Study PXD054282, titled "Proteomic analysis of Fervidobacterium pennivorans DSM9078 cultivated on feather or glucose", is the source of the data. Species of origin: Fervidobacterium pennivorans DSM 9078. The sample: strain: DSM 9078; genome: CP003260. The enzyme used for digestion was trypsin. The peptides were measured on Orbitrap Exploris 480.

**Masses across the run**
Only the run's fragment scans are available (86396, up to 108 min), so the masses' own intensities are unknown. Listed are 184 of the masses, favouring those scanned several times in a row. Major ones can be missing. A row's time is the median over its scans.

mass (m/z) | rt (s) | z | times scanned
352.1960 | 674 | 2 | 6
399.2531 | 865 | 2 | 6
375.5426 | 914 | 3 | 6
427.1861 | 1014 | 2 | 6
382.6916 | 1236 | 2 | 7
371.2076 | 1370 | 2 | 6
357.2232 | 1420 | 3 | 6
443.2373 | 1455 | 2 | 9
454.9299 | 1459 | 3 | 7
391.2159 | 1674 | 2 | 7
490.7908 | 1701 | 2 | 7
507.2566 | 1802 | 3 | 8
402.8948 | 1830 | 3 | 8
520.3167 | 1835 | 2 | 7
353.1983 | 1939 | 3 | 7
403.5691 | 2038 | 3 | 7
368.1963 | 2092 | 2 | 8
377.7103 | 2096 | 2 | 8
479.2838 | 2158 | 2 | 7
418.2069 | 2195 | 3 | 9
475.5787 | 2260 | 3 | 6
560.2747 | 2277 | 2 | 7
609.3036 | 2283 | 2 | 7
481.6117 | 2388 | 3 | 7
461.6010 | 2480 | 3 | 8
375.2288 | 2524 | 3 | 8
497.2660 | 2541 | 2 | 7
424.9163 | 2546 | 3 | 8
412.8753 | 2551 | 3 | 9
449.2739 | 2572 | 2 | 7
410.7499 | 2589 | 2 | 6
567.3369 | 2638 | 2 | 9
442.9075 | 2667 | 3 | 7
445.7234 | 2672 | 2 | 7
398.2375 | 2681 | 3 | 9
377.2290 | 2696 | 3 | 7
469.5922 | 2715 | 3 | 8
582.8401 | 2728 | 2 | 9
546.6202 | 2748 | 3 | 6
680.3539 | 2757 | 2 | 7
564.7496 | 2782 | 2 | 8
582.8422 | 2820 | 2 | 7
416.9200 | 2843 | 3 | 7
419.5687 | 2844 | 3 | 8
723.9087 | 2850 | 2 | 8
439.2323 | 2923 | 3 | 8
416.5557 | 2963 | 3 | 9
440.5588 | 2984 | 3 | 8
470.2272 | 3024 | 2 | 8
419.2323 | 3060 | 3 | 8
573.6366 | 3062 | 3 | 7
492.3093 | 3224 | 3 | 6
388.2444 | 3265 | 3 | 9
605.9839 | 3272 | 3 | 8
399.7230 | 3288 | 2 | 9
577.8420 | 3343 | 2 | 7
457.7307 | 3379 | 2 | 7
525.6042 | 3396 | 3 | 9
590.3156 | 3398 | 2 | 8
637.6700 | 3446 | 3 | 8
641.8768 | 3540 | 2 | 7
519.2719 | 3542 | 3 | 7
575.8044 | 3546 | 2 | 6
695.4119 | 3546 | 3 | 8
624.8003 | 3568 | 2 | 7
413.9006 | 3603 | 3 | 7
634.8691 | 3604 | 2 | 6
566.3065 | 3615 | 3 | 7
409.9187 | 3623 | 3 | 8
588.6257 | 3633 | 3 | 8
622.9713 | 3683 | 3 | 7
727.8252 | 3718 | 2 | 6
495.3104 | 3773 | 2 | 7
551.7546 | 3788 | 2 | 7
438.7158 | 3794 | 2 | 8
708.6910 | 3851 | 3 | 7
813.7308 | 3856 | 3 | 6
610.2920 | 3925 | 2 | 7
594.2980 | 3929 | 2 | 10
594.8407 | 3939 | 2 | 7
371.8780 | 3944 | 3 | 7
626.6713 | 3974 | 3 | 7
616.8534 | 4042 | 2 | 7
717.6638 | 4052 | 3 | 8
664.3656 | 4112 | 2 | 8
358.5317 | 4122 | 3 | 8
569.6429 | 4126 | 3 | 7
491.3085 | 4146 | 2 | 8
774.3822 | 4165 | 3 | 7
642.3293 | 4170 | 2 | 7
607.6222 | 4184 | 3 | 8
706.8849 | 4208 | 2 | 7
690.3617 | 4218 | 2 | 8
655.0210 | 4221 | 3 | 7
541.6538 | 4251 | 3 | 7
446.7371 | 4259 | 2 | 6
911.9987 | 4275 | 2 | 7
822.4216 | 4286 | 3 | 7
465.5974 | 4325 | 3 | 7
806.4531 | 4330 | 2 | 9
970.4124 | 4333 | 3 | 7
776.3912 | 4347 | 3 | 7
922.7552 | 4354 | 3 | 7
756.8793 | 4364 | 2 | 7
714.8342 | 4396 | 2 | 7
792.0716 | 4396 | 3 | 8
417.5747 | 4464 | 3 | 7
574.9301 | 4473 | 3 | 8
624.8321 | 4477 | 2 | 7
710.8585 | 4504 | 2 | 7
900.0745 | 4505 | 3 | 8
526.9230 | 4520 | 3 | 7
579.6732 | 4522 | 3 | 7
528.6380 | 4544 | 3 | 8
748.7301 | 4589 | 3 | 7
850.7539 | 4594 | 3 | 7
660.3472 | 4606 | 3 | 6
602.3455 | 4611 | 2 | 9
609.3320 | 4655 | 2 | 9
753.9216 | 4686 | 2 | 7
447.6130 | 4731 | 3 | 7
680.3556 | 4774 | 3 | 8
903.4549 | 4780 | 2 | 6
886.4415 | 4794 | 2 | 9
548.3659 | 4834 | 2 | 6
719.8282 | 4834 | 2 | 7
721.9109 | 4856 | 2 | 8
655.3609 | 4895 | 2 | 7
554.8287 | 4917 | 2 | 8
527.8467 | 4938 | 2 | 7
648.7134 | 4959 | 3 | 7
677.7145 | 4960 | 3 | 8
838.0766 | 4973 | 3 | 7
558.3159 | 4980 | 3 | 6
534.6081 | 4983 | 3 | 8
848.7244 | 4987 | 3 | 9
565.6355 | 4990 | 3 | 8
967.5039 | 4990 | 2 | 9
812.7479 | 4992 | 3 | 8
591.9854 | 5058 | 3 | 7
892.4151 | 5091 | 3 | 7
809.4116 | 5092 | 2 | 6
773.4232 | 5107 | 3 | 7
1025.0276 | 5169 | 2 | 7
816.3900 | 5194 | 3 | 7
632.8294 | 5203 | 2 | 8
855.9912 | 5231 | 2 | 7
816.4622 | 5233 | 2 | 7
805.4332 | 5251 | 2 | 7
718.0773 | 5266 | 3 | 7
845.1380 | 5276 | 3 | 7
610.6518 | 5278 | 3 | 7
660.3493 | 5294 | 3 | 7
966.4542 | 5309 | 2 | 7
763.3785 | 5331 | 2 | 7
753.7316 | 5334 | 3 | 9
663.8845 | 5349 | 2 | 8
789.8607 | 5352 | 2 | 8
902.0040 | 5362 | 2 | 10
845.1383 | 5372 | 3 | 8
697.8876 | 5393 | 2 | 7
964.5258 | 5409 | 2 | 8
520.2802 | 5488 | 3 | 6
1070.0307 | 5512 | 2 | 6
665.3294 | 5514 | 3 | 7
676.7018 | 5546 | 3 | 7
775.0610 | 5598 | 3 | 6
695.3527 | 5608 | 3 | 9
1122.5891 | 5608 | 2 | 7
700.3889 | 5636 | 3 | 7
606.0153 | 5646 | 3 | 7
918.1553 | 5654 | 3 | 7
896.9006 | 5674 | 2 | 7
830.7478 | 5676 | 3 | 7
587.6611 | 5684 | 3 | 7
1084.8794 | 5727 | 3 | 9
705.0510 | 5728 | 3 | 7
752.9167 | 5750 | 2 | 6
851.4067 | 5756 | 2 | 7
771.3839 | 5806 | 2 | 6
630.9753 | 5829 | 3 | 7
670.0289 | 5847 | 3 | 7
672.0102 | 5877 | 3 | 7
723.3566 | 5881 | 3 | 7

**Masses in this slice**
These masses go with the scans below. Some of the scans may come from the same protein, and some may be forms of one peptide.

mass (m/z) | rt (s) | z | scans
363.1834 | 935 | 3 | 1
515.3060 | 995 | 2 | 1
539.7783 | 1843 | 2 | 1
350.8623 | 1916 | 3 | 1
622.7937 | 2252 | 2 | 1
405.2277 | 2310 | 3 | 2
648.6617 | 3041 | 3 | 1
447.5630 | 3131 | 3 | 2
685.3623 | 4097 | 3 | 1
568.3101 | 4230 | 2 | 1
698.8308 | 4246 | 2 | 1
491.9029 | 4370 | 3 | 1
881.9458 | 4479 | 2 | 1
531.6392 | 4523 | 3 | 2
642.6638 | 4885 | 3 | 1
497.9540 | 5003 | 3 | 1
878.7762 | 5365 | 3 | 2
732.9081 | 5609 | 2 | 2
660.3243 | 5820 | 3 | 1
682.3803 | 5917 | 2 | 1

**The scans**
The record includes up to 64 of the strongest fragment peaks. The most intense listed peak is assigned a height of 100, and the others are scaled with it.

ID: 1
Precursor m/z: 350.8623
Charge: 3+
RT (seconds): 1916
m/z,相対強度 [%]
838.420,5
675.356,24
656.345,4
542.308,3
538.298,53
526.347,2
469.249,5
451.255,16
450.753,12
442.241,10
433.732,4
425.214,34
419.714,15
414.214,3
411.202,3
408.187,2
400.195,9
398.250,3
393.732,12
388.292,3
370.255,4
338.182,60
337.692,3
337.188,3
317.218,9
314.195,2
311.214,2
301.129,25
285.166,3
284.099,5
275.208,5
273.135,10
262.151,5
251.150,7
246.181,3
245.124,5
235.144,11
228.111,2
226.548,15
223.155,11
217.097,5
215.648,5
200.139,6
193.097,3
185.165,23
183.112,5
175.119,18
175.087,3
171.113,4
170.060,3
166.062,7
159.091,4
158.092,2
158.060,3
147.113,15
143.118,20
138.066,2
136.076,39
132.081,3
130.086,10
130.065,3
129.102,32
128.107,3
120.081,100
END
Peptide call: LVYHIYSR
Certainty: confident, 99%
From: Cellobiose phosphorylase (Ferpe_0439, H9UAN6)
Labelled peaks: y1 (175.119); y2 (262.151); y3 (425.214); y4 (538.298); y5 (675.356); y5^2+ (338.182); y6 (838.420); y6^2+ (419.714); y7^2+ (469.249); y1-NH3 (158.092); y2-NH3 (245.124); y3-NH3 (408.187); y6-NH3^2+ (411.202); a2 (185.165); HI-CO internal (223.155); HI internal (251.150); YH-CO internal (273.135); YH internal (301.129); VYH internal (400.195); YHI internal (414.214); Imm-Y (136.076)

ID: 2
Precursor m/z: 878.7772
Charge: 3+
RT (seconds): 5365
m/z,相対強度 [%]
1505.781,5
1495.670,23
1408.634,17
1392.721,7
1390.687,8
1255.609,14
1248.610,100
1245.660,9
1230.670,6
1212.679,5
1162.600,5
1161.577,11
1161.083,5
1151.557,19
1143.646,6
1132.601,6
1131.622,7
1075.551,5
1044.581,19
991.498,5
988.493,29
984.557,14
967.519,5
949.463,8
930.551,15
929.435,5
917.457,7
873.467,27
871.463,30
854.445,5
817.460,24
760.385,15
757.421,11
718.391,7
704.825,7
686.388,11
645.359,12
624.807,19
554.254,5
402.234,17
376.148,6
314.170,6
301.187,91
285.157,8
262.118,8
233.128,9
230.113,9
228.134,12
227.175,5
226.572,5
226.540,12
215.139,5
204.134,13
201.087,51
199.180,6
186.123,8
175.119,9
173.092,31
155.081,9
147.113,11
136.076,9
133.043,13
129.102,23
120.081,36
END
Peptide call: AELGNSENADKLFNFLNAGNLTPGK
Certainty: confident, 99%
From: Cellobiose phosphorylase (Ferpe_0439, H9UAN6)
Labelled peaks: y1 (147.113); y2 (204.134); y3 (301.187); y4 (402.234); y7 (686.388); y8 (757.421); y9 (871.463); y10 (984.557); y11 (1131.622); y12 (1245.660); y13 (1392.721); y14 (1505.781); y15^2+ (817.460); y18^2+ (967.519); y20^2+ (1075.551); y22^2+ (1161.083); b2 (201.087); b3 (314.170); y1-H2O (129.102); y2-H2O (186.123); y9-NH3 (854.445); b6-H2O (554.254); a2 (173.092); PG internal (155.081); LT internal (215.139); LN internal (228.134); FN internal (262.118); LGN internal (285.157); Imm-F (120.081); y22^2+ isotope (1161.577)

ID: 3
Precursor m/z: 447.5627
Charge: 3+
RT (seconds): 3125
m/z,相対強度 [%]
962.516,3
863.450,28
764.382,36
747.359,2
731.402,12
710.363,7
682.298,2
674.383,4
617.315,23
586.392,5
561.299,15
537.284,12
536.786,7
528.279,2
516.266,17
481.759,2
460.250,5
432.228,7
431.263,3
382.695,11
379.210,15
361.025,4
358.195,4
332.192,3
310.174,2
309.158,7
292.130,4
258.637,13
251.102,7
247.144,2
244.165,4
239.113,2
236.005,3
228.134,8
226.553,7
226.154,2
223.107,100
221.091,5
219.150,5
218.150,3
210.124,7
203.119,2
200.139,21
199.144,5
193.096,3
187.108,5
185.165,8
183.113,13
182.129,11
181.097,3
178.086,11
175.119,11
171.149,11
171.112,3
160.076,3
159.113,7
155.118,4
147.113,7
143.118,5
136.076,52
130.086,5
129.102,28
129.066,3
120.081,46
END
Peptide call: SYQVVFTHGFR
Certainty: confident, 99%
From: Cellobiose phosphorylase (Ferpe_0439, H9UAN6)
Labelled peaks: y1 (175.119); y3 (379.210); y4 (516.266); y4^2+ (258.637); y5 (617.315); y5^2+ (309.158); y6 (764.382); y6^2+ (382.695); y7 (863.450); y7^2+ (432.228); y8 (962.516); y8^2+ (481.759); b2 (251.102); y6-NH3 (747.359); y9-H2O^2+ (536.786); y9-NH3^2+ (537.284); a2 (223.107); VV-CO internal (171.149); VV internal (199.144); QV-CO internal (200.139); VF-CO internal (219.150); QV internal (228.134); TH internal (239.113); VF internal (247.144); YQ internal (292.130); Imm-F (120.081); Imm-Y (136.076)

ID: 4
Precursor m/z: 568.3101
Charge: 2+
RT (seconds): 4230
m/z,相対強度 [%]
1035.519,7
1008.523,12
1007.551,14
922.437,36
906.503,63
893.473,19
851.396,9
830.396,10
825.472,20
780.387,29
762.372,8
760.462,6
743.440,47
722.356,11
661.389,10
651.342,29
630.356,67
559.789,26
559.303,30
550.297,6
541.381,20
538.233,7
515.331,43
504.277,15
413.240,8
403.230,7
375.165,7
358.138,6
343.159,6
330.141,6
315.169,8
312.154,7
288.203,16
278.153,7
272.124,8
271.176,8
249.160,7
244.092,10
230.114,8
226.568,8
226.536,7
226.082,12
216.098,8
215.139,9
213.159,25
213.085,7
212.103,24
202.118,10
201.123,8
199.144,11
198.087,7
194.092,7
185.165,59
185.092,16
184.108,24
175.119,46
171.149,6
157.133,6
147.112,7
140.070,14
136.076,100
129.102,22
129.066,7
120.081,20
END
Peptide call: QTYLDNILR
Certainty: confident, 99%
From: Cellobiose phosphorylase (Ferpe_0439, H9UAN6)
Labelled peaks: y1 (175.119); y2 (288.203); y4 (515.331); y5 (630.356); y6 (743.440); y7 (906.503); y8 (1007.551); y8^2+ (504.277); b2 (230.114); y2-NH3 (271.176); b2-H2O (212.103); b2-NH3 (213.085); b3-H2O (375.165); b7-H2O (830.396); a2 (202.118); p-H2O^2+ (559.303); p-NH3^2+ (559.789); LDN internal (343.159); Imm-Y (136.076)

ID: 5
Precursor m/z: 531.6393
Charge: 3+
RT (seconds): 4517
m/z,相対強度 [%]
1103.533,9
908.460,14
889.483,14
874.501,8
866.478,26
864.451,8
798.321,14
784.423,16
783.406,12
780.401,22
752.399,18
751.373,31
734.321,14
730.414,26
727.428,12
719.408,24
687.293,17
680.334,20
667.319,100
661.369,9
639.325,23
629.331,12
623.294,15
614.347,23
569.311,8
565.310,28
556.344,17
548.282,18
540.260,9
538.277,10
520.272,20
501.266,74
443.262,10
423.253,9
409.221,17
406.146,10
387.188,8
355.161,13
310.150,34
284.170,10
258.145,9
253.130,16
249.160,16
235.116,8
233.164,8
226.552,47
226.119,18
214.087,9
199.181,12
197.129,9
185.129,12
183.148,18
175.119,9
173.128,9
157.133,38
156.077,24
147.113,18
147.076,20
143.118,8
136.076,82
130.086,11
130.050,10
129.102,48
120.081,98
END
Peptide call: KTNVLYFILPQEK
Certainty: confident, 99%
From: Cellobiose phosphorylase (Ferpe_0439, H9UAN6)
Labelled peaks: y1 (147.113); y4 (501.266); y5 (614.347); y6 (727.428); y7 (874.501); b4 (443.262); b5 (556.344); b6 (719.408); b7 (866.478); y1-H2O (129.102); y1-NH3 (130.086); y2-H2O (258.145); y3-NH3 (387.188); PQE internal (355.161); Imm-F (120.081); Imm-Y (136.076)

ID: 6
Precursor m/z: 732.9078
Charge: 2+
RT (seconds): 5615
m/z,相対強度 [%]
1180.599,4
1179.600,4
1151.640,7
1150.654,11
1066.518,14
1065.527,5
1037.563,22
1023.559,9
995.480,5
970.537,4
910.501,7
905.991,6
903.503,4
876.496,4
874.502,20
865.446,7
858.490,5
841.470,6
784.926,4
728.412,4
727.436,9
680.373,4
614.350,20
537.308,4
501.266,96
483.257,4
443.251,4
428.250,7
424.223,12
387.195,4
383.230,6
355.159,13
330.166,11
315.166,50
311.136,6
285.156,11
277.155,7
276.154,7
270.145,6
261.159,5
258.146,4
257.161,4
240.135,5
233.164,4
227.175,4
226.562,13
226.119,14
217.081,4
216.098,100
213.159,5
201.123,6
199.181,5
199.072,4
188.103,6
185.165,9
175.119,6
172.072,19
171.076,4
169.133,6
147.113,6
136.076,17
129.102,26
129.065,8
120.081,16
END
Compared with scan 5, this peptide measures about 128.10 Da lighter. Shared peaks include scan 5's y1, y4, y5, y6 and y7. Shifted by that mass: scan 5's b4 to 315.166 (b3 here), b5 to 428.250 (b4 here).
Peptide call: TNVLYFILPQEK
Certainty: confident, 99%
From: Cellobiose phosphorylase (Ferpe_0439, H9UAN6)
Labelled peaks: y1 (147.113); y2 (276.154); y4 (501.266); y5 (614.350); y6 (727.436); y7 (874.502); y8 (1037.563); y9 (1150.654); b2 (216.098); b3 (315.166); b4 (428.250); y1-H2O (129.102); y2-H2O (258.146); y4-H2O (483.257); b2-NH3 (199.072); a2 (188.103); VL-CO internal (185.165); IL-CO internal (199.181); VL internal (213.159); PQ internal (226.119); IL internal (227.175); FI-CO internal (233.164); FI internal (261.159); LY internal (277.155); YF internal (311.136); PQE internal (355.159); LYF internal (424.223); LYFI internal (537.308); Imm-F (120.081); Imm-Y (136.076)

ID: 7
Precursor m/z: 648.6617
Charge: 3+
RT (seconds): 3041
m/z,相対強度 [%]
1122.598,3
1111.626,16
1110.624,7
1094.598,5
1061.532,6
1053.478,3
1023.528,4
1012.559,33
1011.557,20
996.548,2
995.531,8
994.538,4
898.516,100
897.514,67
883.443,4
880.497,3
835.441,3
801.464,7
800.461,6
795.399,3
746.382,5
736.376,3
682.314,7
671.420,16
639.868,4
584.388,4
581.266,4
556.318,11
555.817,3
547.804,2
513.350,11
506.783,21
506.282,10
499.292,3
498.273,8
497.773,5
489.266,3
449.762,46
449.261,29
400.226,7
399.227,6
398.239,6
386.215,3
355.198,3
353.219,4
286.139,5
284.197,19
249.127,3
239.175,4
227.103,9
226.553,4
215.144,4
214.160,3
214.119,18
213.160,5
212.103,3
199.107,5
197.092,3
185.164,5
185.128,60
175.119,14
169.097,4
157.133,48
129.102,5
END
Peptide call: REDVVFHPEVGNYNIR
Certainty: tentative, 50%
Other possibilities: something else [tentative, 50%]
From: Cellobiose phosphorylase (Ferpe_0439, H9UAN6), if the peptide is right
Labelled peaks: y1 (175.119); y6 (736.376); y7 (835.441); y9 (1061.532); b6 (746.382); b7 (883.443)
Probable co-eluting peptide: ELEEITGAYDR [z=2] - y5 (581.266); y6 (682.314); y7 (795.399); y9 (1053.478)

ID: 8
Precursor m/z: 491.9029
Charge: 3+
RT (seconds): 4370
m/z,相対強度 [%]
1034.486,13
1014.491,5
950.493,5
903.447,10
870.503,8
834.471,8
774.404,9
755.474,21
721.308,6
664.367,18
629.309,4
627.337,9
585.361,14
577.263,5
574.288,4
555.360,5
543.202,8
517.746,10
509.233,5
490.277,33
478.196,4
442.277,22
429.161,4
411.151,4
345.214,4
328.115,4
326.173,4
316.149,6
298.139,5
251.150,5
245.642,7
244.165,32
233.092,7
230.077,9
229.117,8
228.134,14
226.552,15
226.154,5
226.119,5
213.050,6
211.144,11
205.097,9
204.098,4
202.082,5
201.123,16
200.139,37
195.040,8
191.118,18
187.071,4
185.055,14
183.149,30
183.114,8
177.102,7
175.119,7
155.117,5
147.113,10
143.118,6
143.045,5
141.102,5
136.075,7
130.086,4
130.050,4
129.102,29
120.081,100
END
Peptide call: DNPIMEFHPAFR
Certainty: confident, 99%
From: Cellobiose phosphorylase (Ferpe_0439, H9UAN6)
Labelled peaks: y1 (175.119); y4 (490.277); y4^2+ (245.642); y5 (627.337); y6 (774.404); y7 (903.447); y8 (1034.486); y8^2+ (517.746); y9^2+ (574.288); b2 (230.077); y8-NH3^2+ (509.233); b2-NH3 (213.050); a2 (202.082); Imm-F (120.081)

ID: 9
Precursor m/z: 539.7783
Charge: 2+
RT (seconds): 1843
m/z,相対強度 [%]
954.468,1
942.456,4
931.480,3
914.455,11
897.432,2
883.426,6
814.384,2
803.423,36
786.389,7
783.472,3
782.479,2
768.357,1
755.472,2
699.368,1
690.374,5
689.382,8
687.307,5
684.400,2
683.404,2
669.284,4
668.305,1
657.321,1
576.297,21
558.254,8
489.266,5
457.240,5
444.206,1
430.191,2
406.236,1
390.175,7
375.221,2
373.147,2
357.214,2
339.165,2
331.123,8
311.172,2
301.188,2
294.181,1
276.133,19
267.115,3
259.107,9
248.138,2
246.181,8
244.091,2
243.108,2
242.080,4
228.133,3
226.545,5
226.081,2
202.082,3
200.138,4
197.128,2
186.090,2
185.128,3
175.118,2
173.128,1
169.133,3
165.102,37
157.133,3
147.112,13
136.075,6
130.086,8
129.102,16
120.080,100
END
Peptide call: FQNISNEVK
Certainty: confident, 99%
From: Cellobiose phosphorylase (Ferpe_0439, H9UAN6)
Labelled peaks: y1 (147.112); y2 (246.181); y3 (375.221); y4 (489.266); y5 (576.297); y6 (689.382); y7 (803.423); y8 (931.480); b2 (276.133); b3 (390.175); y1-H2O (129.102); y1-NH3 (130.086); y3-H2O (357.214); y8-NH3 (914.455); y8-H2O^2+ (457.240); b2-NH3 (259.107); b3-NH3 (373.147); b6-NH3 (687.307); a2 (248.138); NI-CO internal (200.138); SN internal (202.082); NE-H2O internal (226.081); NI internal (228.133); QN internal (243.108); NE internal (244.091); SNE internal (331.123); SNEV internal (430.191); ISNE internal (444.206); Imm-F (120.080)

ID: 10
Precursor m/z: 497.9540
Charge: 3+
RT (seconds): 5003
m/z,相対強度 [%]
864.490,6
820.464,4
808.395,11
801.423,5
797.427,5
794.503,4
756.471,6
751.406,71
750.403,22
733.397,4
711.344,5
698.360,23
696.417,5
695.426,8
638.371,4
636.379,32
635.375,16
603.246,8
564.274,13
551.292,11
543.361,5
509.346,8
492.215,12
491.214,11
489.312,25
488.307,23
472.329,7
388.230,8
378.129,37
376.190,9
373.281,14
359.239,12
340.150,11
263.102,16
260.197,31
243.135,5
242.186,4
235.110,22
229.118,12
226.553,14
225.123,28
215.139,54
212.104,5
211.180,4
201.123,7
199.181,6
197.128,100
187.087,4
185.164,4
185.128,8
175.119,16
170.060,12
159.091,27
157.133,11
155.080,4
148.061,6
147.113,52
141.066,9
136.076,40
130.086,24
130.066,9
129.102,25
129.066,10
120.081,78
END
Peptide call: KGIPLWVFYVNR
Certainty: confident, 99%
From: Cellobiose phosphorylase (Ferpe_0439, H9UAN6)
Labelled peaks: y1 (175.119); y3 (388.230); y4 (551.292); y5 (698.360); y6 (797.427); b5 (509.346); b6 (695.426); b7 (794.503); Imm-F (120.081); Imm-Y (136.076); Imm-W (159.091)
Probable co-eluting peptide: ELDFDLLK [z=2] - y1 (147.113); b2 (243.135); y2 (260.197); y3 (373.281); y4 (488.307); y5 (635.375); y6 (750.403)

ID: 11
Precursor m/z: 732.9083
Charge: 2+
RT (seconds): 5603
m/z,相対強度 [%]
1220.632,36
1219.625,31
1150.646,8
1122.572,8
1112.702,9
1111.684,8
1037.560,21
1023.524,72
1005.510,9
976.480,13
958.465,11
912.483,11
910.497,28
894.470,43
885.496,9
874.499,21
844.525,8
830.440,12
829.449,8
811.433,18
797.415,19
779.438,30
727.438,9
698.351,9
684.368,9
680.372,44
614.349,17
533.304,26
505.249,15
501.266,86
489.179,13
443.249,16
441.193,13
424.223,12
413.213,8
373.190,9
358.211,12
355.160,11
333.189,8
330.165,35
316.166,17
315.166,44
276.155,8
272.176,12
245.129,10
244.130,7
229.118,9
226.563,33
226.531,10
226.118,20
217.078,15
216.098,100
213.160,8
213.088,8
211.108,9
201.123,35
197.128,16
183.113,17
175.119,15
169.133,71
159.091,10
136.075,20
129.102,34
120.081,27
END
Same precursor as scan 6 and at about the same time. The peaks in common include scan 6's b3, y2, y4, y5, y6, y7, y8 and y9.
Peptide call: TNVLYFILPQEK
Certainty: confident, 99%
From: Cellobiose phosphorylase (Ferpe_0439, H9UAN6)
Labelled peaks: y2 (276.155); y4 (501.266); y5 (614.349); y6 (727.438); y7 (874.499); y8 (1037.560); y9 (1150.646); b2 (216.098); b3 (315.166); y1-H2O (129.102); PQE internal (355.160); LYF internal (424.223); Imm-F (120.081); Imm-Y (136.075)

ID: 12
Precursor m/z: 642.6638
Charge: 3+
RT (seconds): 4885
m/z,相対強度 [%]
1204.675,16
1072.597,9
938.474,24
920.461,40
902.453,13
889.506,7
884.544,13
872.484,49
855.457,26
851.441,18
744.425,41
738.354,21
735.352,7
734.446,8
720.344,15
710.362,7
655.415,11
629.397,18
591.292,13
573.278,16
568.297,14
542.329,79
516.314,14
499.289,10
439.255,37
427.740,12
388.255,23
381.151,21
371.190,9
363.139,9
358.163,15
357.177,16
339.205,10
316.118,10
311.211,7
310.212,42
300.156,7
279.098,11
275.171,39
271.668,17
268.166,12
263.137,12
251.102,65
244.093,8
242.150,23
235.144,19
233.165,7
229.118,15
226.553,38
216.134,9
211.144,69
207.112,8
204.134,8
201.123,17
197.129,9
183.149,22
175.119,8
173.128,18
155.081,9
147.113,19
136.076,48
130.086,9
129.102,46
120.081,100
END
Peptide call: DYNNSKPFASFLPGIAGK
Certainty: confident, 99%
From: Cellobiose phosphorylase (Ferpe_0439, H9UAN6)
Labelled peaks: y1 (147.113); y2 (204.134); y3 (275.171); y4 (388.255); y6 (542.329); y6^2+ (271.668); y7 (655.415); y9 (889.506); y12 (1204.675); b2 (279.098); y1-H2O (129.102); y1-NH3 (130.086); y9-NH3 (872.484); a2 (251.102); GIA internal (242.150); LPG internal (268.166); PGIA internal (339.205); Imm-F (120.081); Imm-Y (136.076)

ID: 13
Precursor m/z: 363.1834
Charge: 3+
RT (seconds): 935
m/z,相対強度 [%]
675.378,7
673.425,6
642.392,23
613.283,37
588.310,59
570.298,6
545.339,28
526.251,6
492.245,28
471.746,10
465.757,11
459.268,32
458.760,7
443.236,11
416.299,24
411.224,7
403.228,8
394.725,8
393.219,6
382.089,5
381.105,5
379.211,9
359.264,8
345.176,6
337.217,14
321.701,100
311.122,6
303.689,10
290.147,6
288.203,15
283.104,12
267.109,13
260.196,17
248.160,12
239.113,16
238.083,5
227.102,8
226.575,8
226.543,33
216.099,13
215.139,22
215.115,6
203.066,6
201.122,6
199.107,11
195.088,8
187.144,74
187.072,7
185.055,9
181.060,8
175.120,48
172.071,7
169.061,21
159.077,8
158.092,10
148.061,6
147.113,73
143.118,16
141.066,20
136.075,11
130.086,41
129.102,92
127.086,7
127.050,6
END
Peptide call: AGSDDPEKIR
Certainty: confident, 99%
From: Branched-chain amino acid ABC transporter substrate-binding protein (JM64_07310, A0A172T5M6)
Labelled peaks: y1 (175.120); y2 (288.203); y3 (416.299); y4 (545.339); y5 (642.392); y5^2+ (321.701); y6^2+ (379.211); b3 (216.099); y1-NH3 (158.092)

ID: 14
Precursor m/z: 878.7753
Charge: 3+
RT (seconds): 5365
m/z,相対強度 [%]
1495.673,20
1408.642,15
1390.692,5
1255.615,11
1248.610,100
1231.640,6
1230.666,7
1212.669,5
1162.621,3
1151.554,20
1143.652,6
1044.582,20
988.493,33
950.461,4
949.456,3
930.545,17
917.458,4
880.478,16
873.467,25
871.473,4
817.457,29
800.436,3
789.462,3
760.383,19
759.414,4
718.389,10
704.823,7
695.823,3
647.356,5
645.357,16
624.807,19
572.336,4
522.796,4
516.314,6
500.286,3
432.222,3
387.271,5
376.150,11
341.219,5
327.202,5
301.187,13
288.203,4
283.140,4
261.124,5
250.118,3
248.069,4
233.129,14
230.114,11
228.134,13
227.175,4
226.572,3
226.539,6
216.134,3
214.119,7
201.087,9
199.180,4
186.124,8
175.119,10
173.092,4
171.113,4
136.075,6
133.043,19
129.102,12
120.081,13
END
The same precursor as scan 2 and at about the same time. Recurring here: that scan's b2, y3, y9 and y15^2+.
Peptide call: AELGNSENADKLFNFLNAGNLTPGK
Certainty: tentative, 60%
Other possibilities: something else [tentative, 40%]
From: Cellobiose phosphorylase (Ferpe_0439, H9UAN6), if the peptide is right
Labelled peaks: y3 (301.187); y9 (871.473); y15^2+ (817.457); b2 (201.087); y1-H2O (129.102); y2-H2O (186.124); a2 (173.092); Imm-F (120.081)

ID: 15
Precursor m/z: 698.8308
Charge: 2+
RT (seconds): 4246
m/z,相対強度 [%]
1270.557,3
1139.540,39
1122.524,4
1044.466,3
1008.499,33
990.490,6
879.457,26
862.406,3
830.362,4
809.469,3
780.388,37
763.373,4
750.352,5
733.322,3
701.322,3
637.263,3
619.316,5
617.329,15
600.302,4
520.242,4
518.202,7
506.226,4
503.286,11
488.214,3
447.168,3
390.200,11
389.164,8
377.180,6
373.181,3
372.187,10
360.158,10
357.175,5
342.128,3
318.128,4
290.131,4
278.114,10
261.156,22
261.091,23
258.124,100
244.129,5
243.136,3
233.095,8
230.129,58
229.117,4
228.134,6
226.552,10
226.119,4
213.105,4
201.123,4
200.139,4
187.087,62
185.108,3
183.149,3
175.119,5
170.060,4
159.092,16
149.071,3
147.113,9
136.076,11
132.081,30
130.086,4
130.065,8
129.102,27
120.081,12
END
Peptide call: AWMEVYNLENK
Certainty: confident, 99%
From: Cellobiose phosphorylase (Ferpe_0439, H9UAN6)
Labelled peaks: y1 (147.113); y2 (261.156); y3 (390.200); y4 (503.286); y5 (617.329); y6 (780.388); y7 (879.457); y8 (1008.499); y9 (1139.540); b2 (258.124); b3 (389.164); b4 (518.202); y1-H2O (129.102); y1-NH3 (130.086); y2-NH3 (244.129); y3-H2O (372.187); y5-NH3 (600.302); y8-H2O (990.490); a2 (230.129); NL-CO internal (200.139); EV-CO internal (201.123); NL internal (228.134); EV internal (229.117); ME-CO internal (233.095); LE internal (243.136); ME internal (261.091); YN internal (278.114); WM-CO internal (290.131); WM internal (318.128); NLE internal (357.175); MEV internal (360.158); VYN internal (377.180); WME internal (447.168); EVYN internal (506.226); YNLE internal (520.242); Imm-Y (136.076); Imm-W (159.092)

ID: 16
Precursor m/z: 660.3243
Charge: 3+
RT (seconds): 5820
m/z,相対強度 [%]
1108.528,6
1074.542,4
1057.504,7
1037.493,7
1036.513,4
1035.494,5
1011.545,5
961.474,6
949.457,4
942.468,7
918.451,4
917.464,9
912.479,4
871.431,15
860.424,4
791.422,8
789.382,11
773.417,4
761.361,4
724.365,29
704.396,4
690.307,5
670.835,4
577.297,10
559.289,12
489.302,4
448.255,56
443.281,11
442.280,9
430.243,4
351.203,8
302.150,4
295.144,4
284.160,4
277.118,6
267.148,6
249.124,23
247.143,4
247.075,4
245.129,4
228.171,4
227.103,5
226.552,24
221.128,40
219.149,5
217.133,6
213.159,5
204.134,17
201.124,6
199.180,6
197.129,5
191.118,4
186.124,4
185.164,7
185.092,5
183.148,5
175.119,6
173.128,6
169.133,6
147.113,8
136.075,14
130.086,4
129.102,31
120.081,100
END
Peptide call: TFVKDLSMDAFFEPFGK
Certainty: confident, 99%
From: Cellobiose phosphorylase (Ferpe_0439, H9UAN6)
Labelled peaks: y1 (147.113); y2 (204.134); y3 (351.203); y4 (448.255); y5 (577.297); y6 (724.365); y7 (871.431); y8 (942.468); y9 (1057.504); b2 (249.124); b6 (704.396); b7 (791.422); b9 (1037.493); b10 (1108.528); y1-H2O (129.102); y1-NH3 (130.086); y2-H2O (186.124); y4-H2O (430.243); y5-H2O (559.289); b7-H2O (773.417); a2 (221.128); LS-CO internal (173.128); LS internal (201.124); PF-CO internal (217.133); FV-CO internal (219.149); EP internal (227.103); VK internal (228.171); PF internal (245.129); MD internal (247.075); FV internal (247.143); FF-CO internal (267.148); FE internal (277.118); FF internal (295.144); PFG internal (302.150); Imm-F (120.081)

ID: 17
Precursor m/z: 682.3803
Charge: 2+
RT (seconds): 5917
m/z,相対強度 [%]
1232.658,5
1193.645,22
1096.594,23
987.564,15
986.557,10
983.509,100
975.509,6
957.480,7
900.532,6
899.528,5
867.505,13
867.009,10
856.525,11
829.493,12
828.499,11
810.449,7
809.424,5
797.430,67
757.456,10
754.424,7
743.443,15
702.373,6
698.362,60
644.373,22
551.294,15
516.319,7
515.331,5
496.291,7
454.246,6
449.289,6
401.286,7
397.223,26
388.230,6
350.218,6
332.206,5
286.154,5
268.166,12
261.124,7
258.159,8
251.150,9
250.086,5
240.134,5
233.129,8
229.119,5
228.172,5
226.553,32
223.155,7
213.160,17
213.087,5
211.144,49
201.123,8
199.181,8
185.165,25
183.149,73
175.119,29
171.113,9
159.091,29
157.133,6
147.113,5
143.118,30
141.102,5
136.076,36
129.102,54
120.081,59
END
Compared with scan 10, this peptide measures about 128.09 Da lighter. Recurring here: scan 10's y1, y3, y4, y5 and y6.
Peptide call: GIPLWVFYVNR
Certainty: confident, 99%
From: Cellobiose phosphorylase (Ferpe_0439, H9UAN6)
Labelled peaks: y1 (175.119); y3 (388.230); y4 (551.294); y5 (698.362); y6 (797.430); y7 (983.509); y8 (1096.594); y9 (1193.645); b2 (171.113); b3 (268.166); a2 (143.118); IP-CO internal (183.149); IP internal (211.144); WV-CO internal (258.159); WV internal (286.154); PLW internal (397.223); PLWV internal (496.291); Imm-F (120.081); Imm-Y (136.076); Imm-W (159.091)

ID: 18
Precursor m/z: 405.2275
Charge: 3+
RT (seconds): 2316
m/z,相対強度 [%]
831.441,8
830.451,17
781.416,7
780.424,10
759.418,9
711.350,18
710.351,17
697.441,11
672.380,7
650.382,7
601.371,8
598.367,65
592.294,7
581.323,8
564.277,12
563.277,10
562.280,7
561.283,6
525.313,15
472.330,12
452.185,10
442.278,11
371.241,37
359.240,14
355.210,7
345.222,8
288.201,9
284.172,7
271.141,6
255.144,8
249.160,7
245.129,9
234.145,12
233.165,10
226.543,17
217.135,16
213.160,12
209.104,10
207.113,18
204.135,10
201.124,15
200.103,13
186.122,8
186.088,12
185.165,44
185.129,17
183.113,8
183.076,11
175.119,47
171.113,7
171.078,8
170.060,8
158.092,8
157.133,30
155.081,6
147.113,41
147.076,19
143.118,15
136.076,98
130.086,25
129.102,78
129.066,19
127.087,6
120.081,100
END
Peptide call: AQAIASFGIAHK
Certainty: confident, 99%
From: Cellobiose phosphorylase (Ferpe_0439, H9UAN6)
Labelled peaks: y1 (147.113); y2 (284.172); y3 (355.210); y5 (525.313); y6 (672.380); y7 (759.418); y8 (830.451); b2 (200.103); b3 (271.141); y1-H2O (129.102); y1-NH3 (130.086); b2-NH3 (183.076); Imm-F (120.081)

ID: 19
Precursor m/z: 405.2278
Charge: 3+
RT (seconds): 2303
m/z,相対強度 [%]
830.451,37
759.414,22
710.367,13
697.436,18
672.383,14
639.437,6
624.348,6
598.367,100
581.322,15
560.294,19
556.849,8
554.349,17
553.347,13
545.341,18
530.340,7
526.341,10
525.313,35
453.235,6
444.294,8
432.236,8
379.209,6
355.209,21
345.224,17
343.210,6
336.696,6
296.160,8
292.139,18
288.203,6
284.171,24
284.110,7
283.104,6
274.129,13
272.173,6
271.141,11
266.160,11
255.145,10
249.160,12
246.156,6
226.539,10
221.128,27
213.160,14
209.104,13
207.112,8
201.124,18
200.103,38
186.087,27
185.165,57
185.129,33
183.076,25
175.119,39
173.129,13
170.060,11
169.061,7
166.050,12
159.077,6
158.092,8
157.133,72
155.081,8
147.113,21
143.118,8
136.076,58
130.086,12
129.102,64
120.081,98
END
Same precursor as scan 18 and at about the same time. The peaks in common include scan 18's b3, y1, y2, y3, y5, y6, y7 and y8.
Peptide call: AQAIASFGIAHK
Certainty: confident, 99%
From: Cellobiose phosphorylase (Ferpe_0439, H9UAN6)
Labelled peaks: y1 (147.113); y2 (284.171); y3 (355.209); y5 (525.313); y6 (672.383); y6^2+ (336.696); y7 (759.414); y8 (830.451); b2 (200.103); b3 (271.141); y1-H2O (129.102); y1-NH3 (130.086); y2-H2O (266.160); b2-NH3 (183.076); GIAH internal (379.209); Imm-F (120.081)

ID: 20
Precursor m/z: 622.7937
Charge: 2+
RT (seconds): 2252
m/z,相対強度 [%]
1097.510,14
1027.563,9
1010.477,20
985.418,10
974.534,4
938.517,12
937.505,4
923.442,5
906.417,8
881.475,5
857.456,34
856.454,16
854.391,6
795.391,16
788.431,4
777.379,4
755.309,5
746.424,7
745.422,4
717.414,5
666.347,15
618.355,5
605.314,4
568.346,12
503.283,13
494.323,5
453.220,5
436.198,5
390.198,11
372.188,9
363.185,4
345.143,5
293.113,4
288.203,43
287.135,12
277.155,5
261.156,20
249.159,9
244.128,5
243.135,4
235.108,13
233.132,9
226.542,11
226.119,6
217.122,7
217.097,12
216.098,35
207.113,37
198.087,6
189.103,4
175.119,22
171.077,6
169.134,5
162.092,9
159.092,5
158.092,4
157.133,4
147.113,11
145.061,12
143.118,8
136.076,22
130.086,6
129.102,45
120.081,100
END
Peptide call: FSSQEYLENK
Certainty: confident, 99%
From: Cellobiose phosphorylase (Ferpe_0439, H9UAN6)
Labelled peaks: y1 (147.113); y2 (261.156); y3 (390.198); y4 (503.283); y5 (666.347); y6 (795.391); y7 (923.442); y8 (1010.477); y9 (1097.510); b2 (235.108); y1-H2O (129.102); y1-NH3 (130.086); y2-NH3 (244.128); y3-H2O (372.188); y6-H2O (777.379); y7-NH3 (906.417); y7-H2O^2+ (453.220); b2-H2O (217.097); a2 (207.113); SQ-H2O internal (198.087); SQ internal (216.098); LE internal (243.135); YL-CO internal (249.159); YL internal (277.155); EY internal (293.113); SQE internal (345.143); Imm-F (120.081); Imm-Y (136.076)

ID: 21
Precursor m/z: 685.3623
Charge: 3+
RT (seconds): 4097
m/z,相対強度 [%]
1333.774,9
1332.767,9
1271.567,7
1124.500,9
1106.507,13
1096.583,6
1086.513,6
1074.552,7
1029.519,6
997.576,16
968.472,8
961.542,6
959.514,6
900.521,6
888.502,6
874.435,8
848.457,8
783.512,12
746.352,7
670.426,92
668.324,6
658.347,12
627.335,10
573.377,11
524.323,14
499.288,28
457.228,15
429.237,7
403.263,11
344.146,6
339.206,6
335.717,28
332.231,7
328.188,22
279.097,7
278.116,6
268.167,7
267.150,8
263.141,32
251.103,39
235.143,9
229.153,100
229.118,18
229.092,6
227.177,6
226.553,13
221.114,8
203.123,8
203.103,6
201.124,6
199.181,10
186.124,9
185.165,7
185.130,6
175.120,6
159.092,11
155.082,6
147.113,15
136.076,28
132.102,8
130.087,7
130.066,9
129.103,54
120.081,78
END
Relative to scan 12, the neutral mass is about 128.10 Da heavier. The peaks in common include that scan's b2 and y1. Shifted by that mass, divided by the ion's charge: scan 12's y2 to 332.231 (y3 here), y3 to 403.263 (y4 here), y6 to 670.426 (y7 here), y6^2+ to 335.717 (y7^2+ here), y7 to 783.512 (y8 here).
Peptide call: DYNNSKPFASFLPGIAGKK
Certainty: confident, 99%
From: Cellobiose phosphorylase (Ferpe_0439, H9UAN6)
Labelled peaks: y1 (147.113); y3 (332.231); y4 (403.263); y6 (573.377); y7 (670.426); y7^2+ (335.717); y8 (783.512); y13 (1332.767); y17^2+ (888.502); b2 (279.097); b10 (1124.500); b11 (1271.567); y1-H2O (129.103); y1-NH3 (130.087); b10-H2O (1106.507); a2 (251.103); LPG internal (268.167); PGIA internal (339.206); PGIAGK internal (524.323); Imm-F (120.081); Imm-Y (136.076); y13 isotope (1333.774)

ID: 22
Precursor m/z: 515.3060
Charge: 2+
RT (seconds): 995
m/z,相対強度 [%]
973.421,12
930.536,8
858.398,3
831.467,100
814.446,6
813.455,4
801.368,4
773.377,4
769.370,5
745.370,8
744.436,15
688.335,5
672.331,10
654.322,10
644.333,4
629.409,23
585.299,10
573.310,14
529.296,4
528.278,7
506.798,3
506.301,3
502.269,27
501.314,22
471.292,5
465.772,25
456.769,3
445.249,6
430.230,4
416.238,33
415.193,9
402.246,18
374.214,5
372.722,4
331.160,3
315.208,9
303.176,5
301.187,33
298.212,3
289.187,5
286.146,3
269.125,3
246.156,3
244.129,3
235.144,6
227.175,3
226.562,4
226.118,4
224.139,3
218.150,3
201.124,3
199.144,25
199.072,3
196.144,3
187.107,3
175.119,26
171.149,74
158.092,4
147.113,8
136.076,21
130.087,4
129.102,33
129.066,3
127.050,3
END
Peptide call: VVSDKVVQR
Certainty: confident, 99%
From: Cellobiose phosphorylase (Ferpe_0439, H9UAN6)
Labelled peaks: y1 (175.119); y2 (303.176); y3 (402.246); y4 (501.314); y5 (629.409); y5^2+ (315.208); y6 (744.436); y6^2+ (372.722); y7 (831.467); y7^2+ (416.238); y8 (930.536); y8^2+ (465.772); b2 (199.144); b5 (529.296); y1-NH3 (158.092); y7-H2O (813.455); y7-NH3 (814.446); y8-H2O^2+ (456.769); a2 (171.149); p-H2O^2+ (506.301); VS internal (187.107); DK internal (244.129); SDK internal (331.160); VSDK internal (430.230); p-H2O^2+ isotope (506.798)

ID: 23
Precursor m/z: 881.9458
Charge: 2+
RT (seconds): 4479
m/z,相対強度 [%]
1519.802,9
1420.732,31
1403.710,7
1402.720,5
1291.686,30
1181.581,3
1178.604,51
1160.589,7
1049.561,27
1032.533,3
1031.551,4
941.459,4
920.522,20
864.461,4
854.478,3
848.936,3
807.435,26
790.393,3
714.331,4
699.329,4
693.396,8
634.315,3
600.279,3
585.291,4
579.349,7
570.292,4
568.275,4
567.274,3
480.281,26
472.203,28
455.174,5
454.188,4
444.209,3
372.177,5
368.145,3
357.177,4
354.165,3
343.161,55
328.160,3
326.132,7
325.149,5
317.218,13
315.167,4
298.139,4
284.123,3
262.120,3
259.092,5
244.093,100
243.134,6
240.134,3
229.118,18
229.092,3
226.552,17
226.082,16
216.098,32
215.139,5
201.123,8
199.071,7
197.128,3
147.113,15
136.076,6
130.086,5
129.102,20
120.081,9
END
Peptide call: NEVEIEEINNVYGLK
Certainty: confident, 99%
From: Cellobiose phosphorylase (Ferpe_0439, H9UAN6)
Labelled peaks: y1 (147.113); y3 (317.218); y4 (480.281); y5 (579.349); y6 (693.396); y7 (807.435); y8 (920.522); y9 (1049.561); y10 (1178.604); y11 (1291.686); y12 (1420.732); y13 (1519.802); b2 (244.093); b3 (343.161); b4 (472.203); b5 (585.291); b6 (714.331); y1-H2O (129.102); y1-NH3 (130.086); y9-H2O (1031.551); y9-NH3 (1032.533); y10-H2O (1160.589); y12-H2O (1402.720); y12-NH3 (1403.710); b2-H2O (226.082); b3-H2O (325.149); b3-NH3 (326.132); b4-H2O (454.188); b4-NH3 (455.174); b5-H2O (567.274); a2 (216.098); a3 (315.167); a4 (444.209); EV-CO internal (201.123); EI-CO internal (215.139); NN internal (229.092); EV internal (229.118); EI internal (243.134); EE internal (259.092); NNV internal (328.160); EIE-H2O internal (354.165); EIN internal (357.177); EIE internal (372.177); Imm-Y (136.076)

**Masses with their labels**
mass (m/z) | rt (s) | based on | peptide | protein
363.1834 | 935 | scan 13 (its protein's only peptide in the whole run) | AGSDDPEKIR | Branched-chain amino acid ABC transporter substrate-binding protein (A0A172T5M6) (rests on one peptide)
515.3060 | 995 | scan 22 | VVSDKVVQR | Cellobiose phosphorylase (H9UAN6)
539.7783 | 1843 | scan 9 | FQNISNEVK | Cellobiose phosphorylase (H9UAN6)
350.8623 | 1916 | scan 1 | LVYHIYSR | Cellobiose phosphorylase (H9UAN6)
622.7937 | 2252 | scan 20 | FSSQEYLENK | Cellobiose phosphorylase (H9UAN6)
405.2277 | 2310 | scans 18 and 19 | AQAIASFGIAHK | Cellobiose phosphorylase (H9UAN6)
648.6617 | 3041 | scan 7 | REDVVFHPEVGNYNIR (uncertain) | Cellobiose phosphorylase (H9UAN6), if the peptide is right
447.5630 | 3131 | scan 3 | SYQVVFTHGFR | Cellobiose phosphorylase (H9UAN6)
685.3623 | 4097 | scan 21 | DYNNSKPFASFLPGIAGKK | Cellobiose phosphorylase (H9UAN6)
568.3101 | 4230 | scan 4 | QTYLDNILR | Cellobiose phosphorylase (H9UAN6)
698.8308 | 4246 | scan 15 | AWMEVYNLENK | Cellobiose phosphorylase (H9UAN6)
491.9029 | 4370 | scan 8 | DNPIMEFHPAFR | Cellobiose phosphorylase (H9UAN6)
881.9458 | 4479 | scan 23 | NEVEIEEINNVYGLK | Cellobiose phosphorylase (H9UAN6)
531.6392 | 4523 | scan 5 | KTNVLYFILPQEK | Cellobiose phosphorylase (H9UAN6)
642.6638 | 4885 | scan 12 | DYNNSKPFASFLPGIAGK | Cellobiose phosphorylase (H9UAN6)
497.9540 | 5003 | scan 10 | KGIPLWVFYVNR | Cellobiose phosphorylase (H9UAN6)
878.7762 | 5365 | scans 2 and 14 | AELGNSENADKLFNFLNAGNLTPGK | Cellobiose phosphorylase (H9UAN6)
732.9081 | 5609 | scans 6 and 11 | TNVLYFILPQEK | Cellobiose phosphorylase (H9UAN6)
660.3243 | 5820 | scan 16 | TFVKDLSMDAFFEPFGK | Cellobiose phosphorylase (H9UAN6)
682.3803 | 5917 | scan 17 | GIPLWVFYVNR | Cellobiose phosphorylase (H9UAN6)

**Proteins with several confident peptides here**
- Scans 1, 2, 3, 4, 5, 6, 8, 9, 10, 11, 12, 15, 16, 17, 18, 19, 20, 21, 22 and 23: 18 peptides of Cellobiose phosphorylase (Ferpe_0439, H9UAN6). These scans cover residues 16-106, 112-138, 148-156, 186-196, 314-323, 353-361, 375-382 and 467-491 of its 1074 residues. Scans 7 and 14 may belong here too.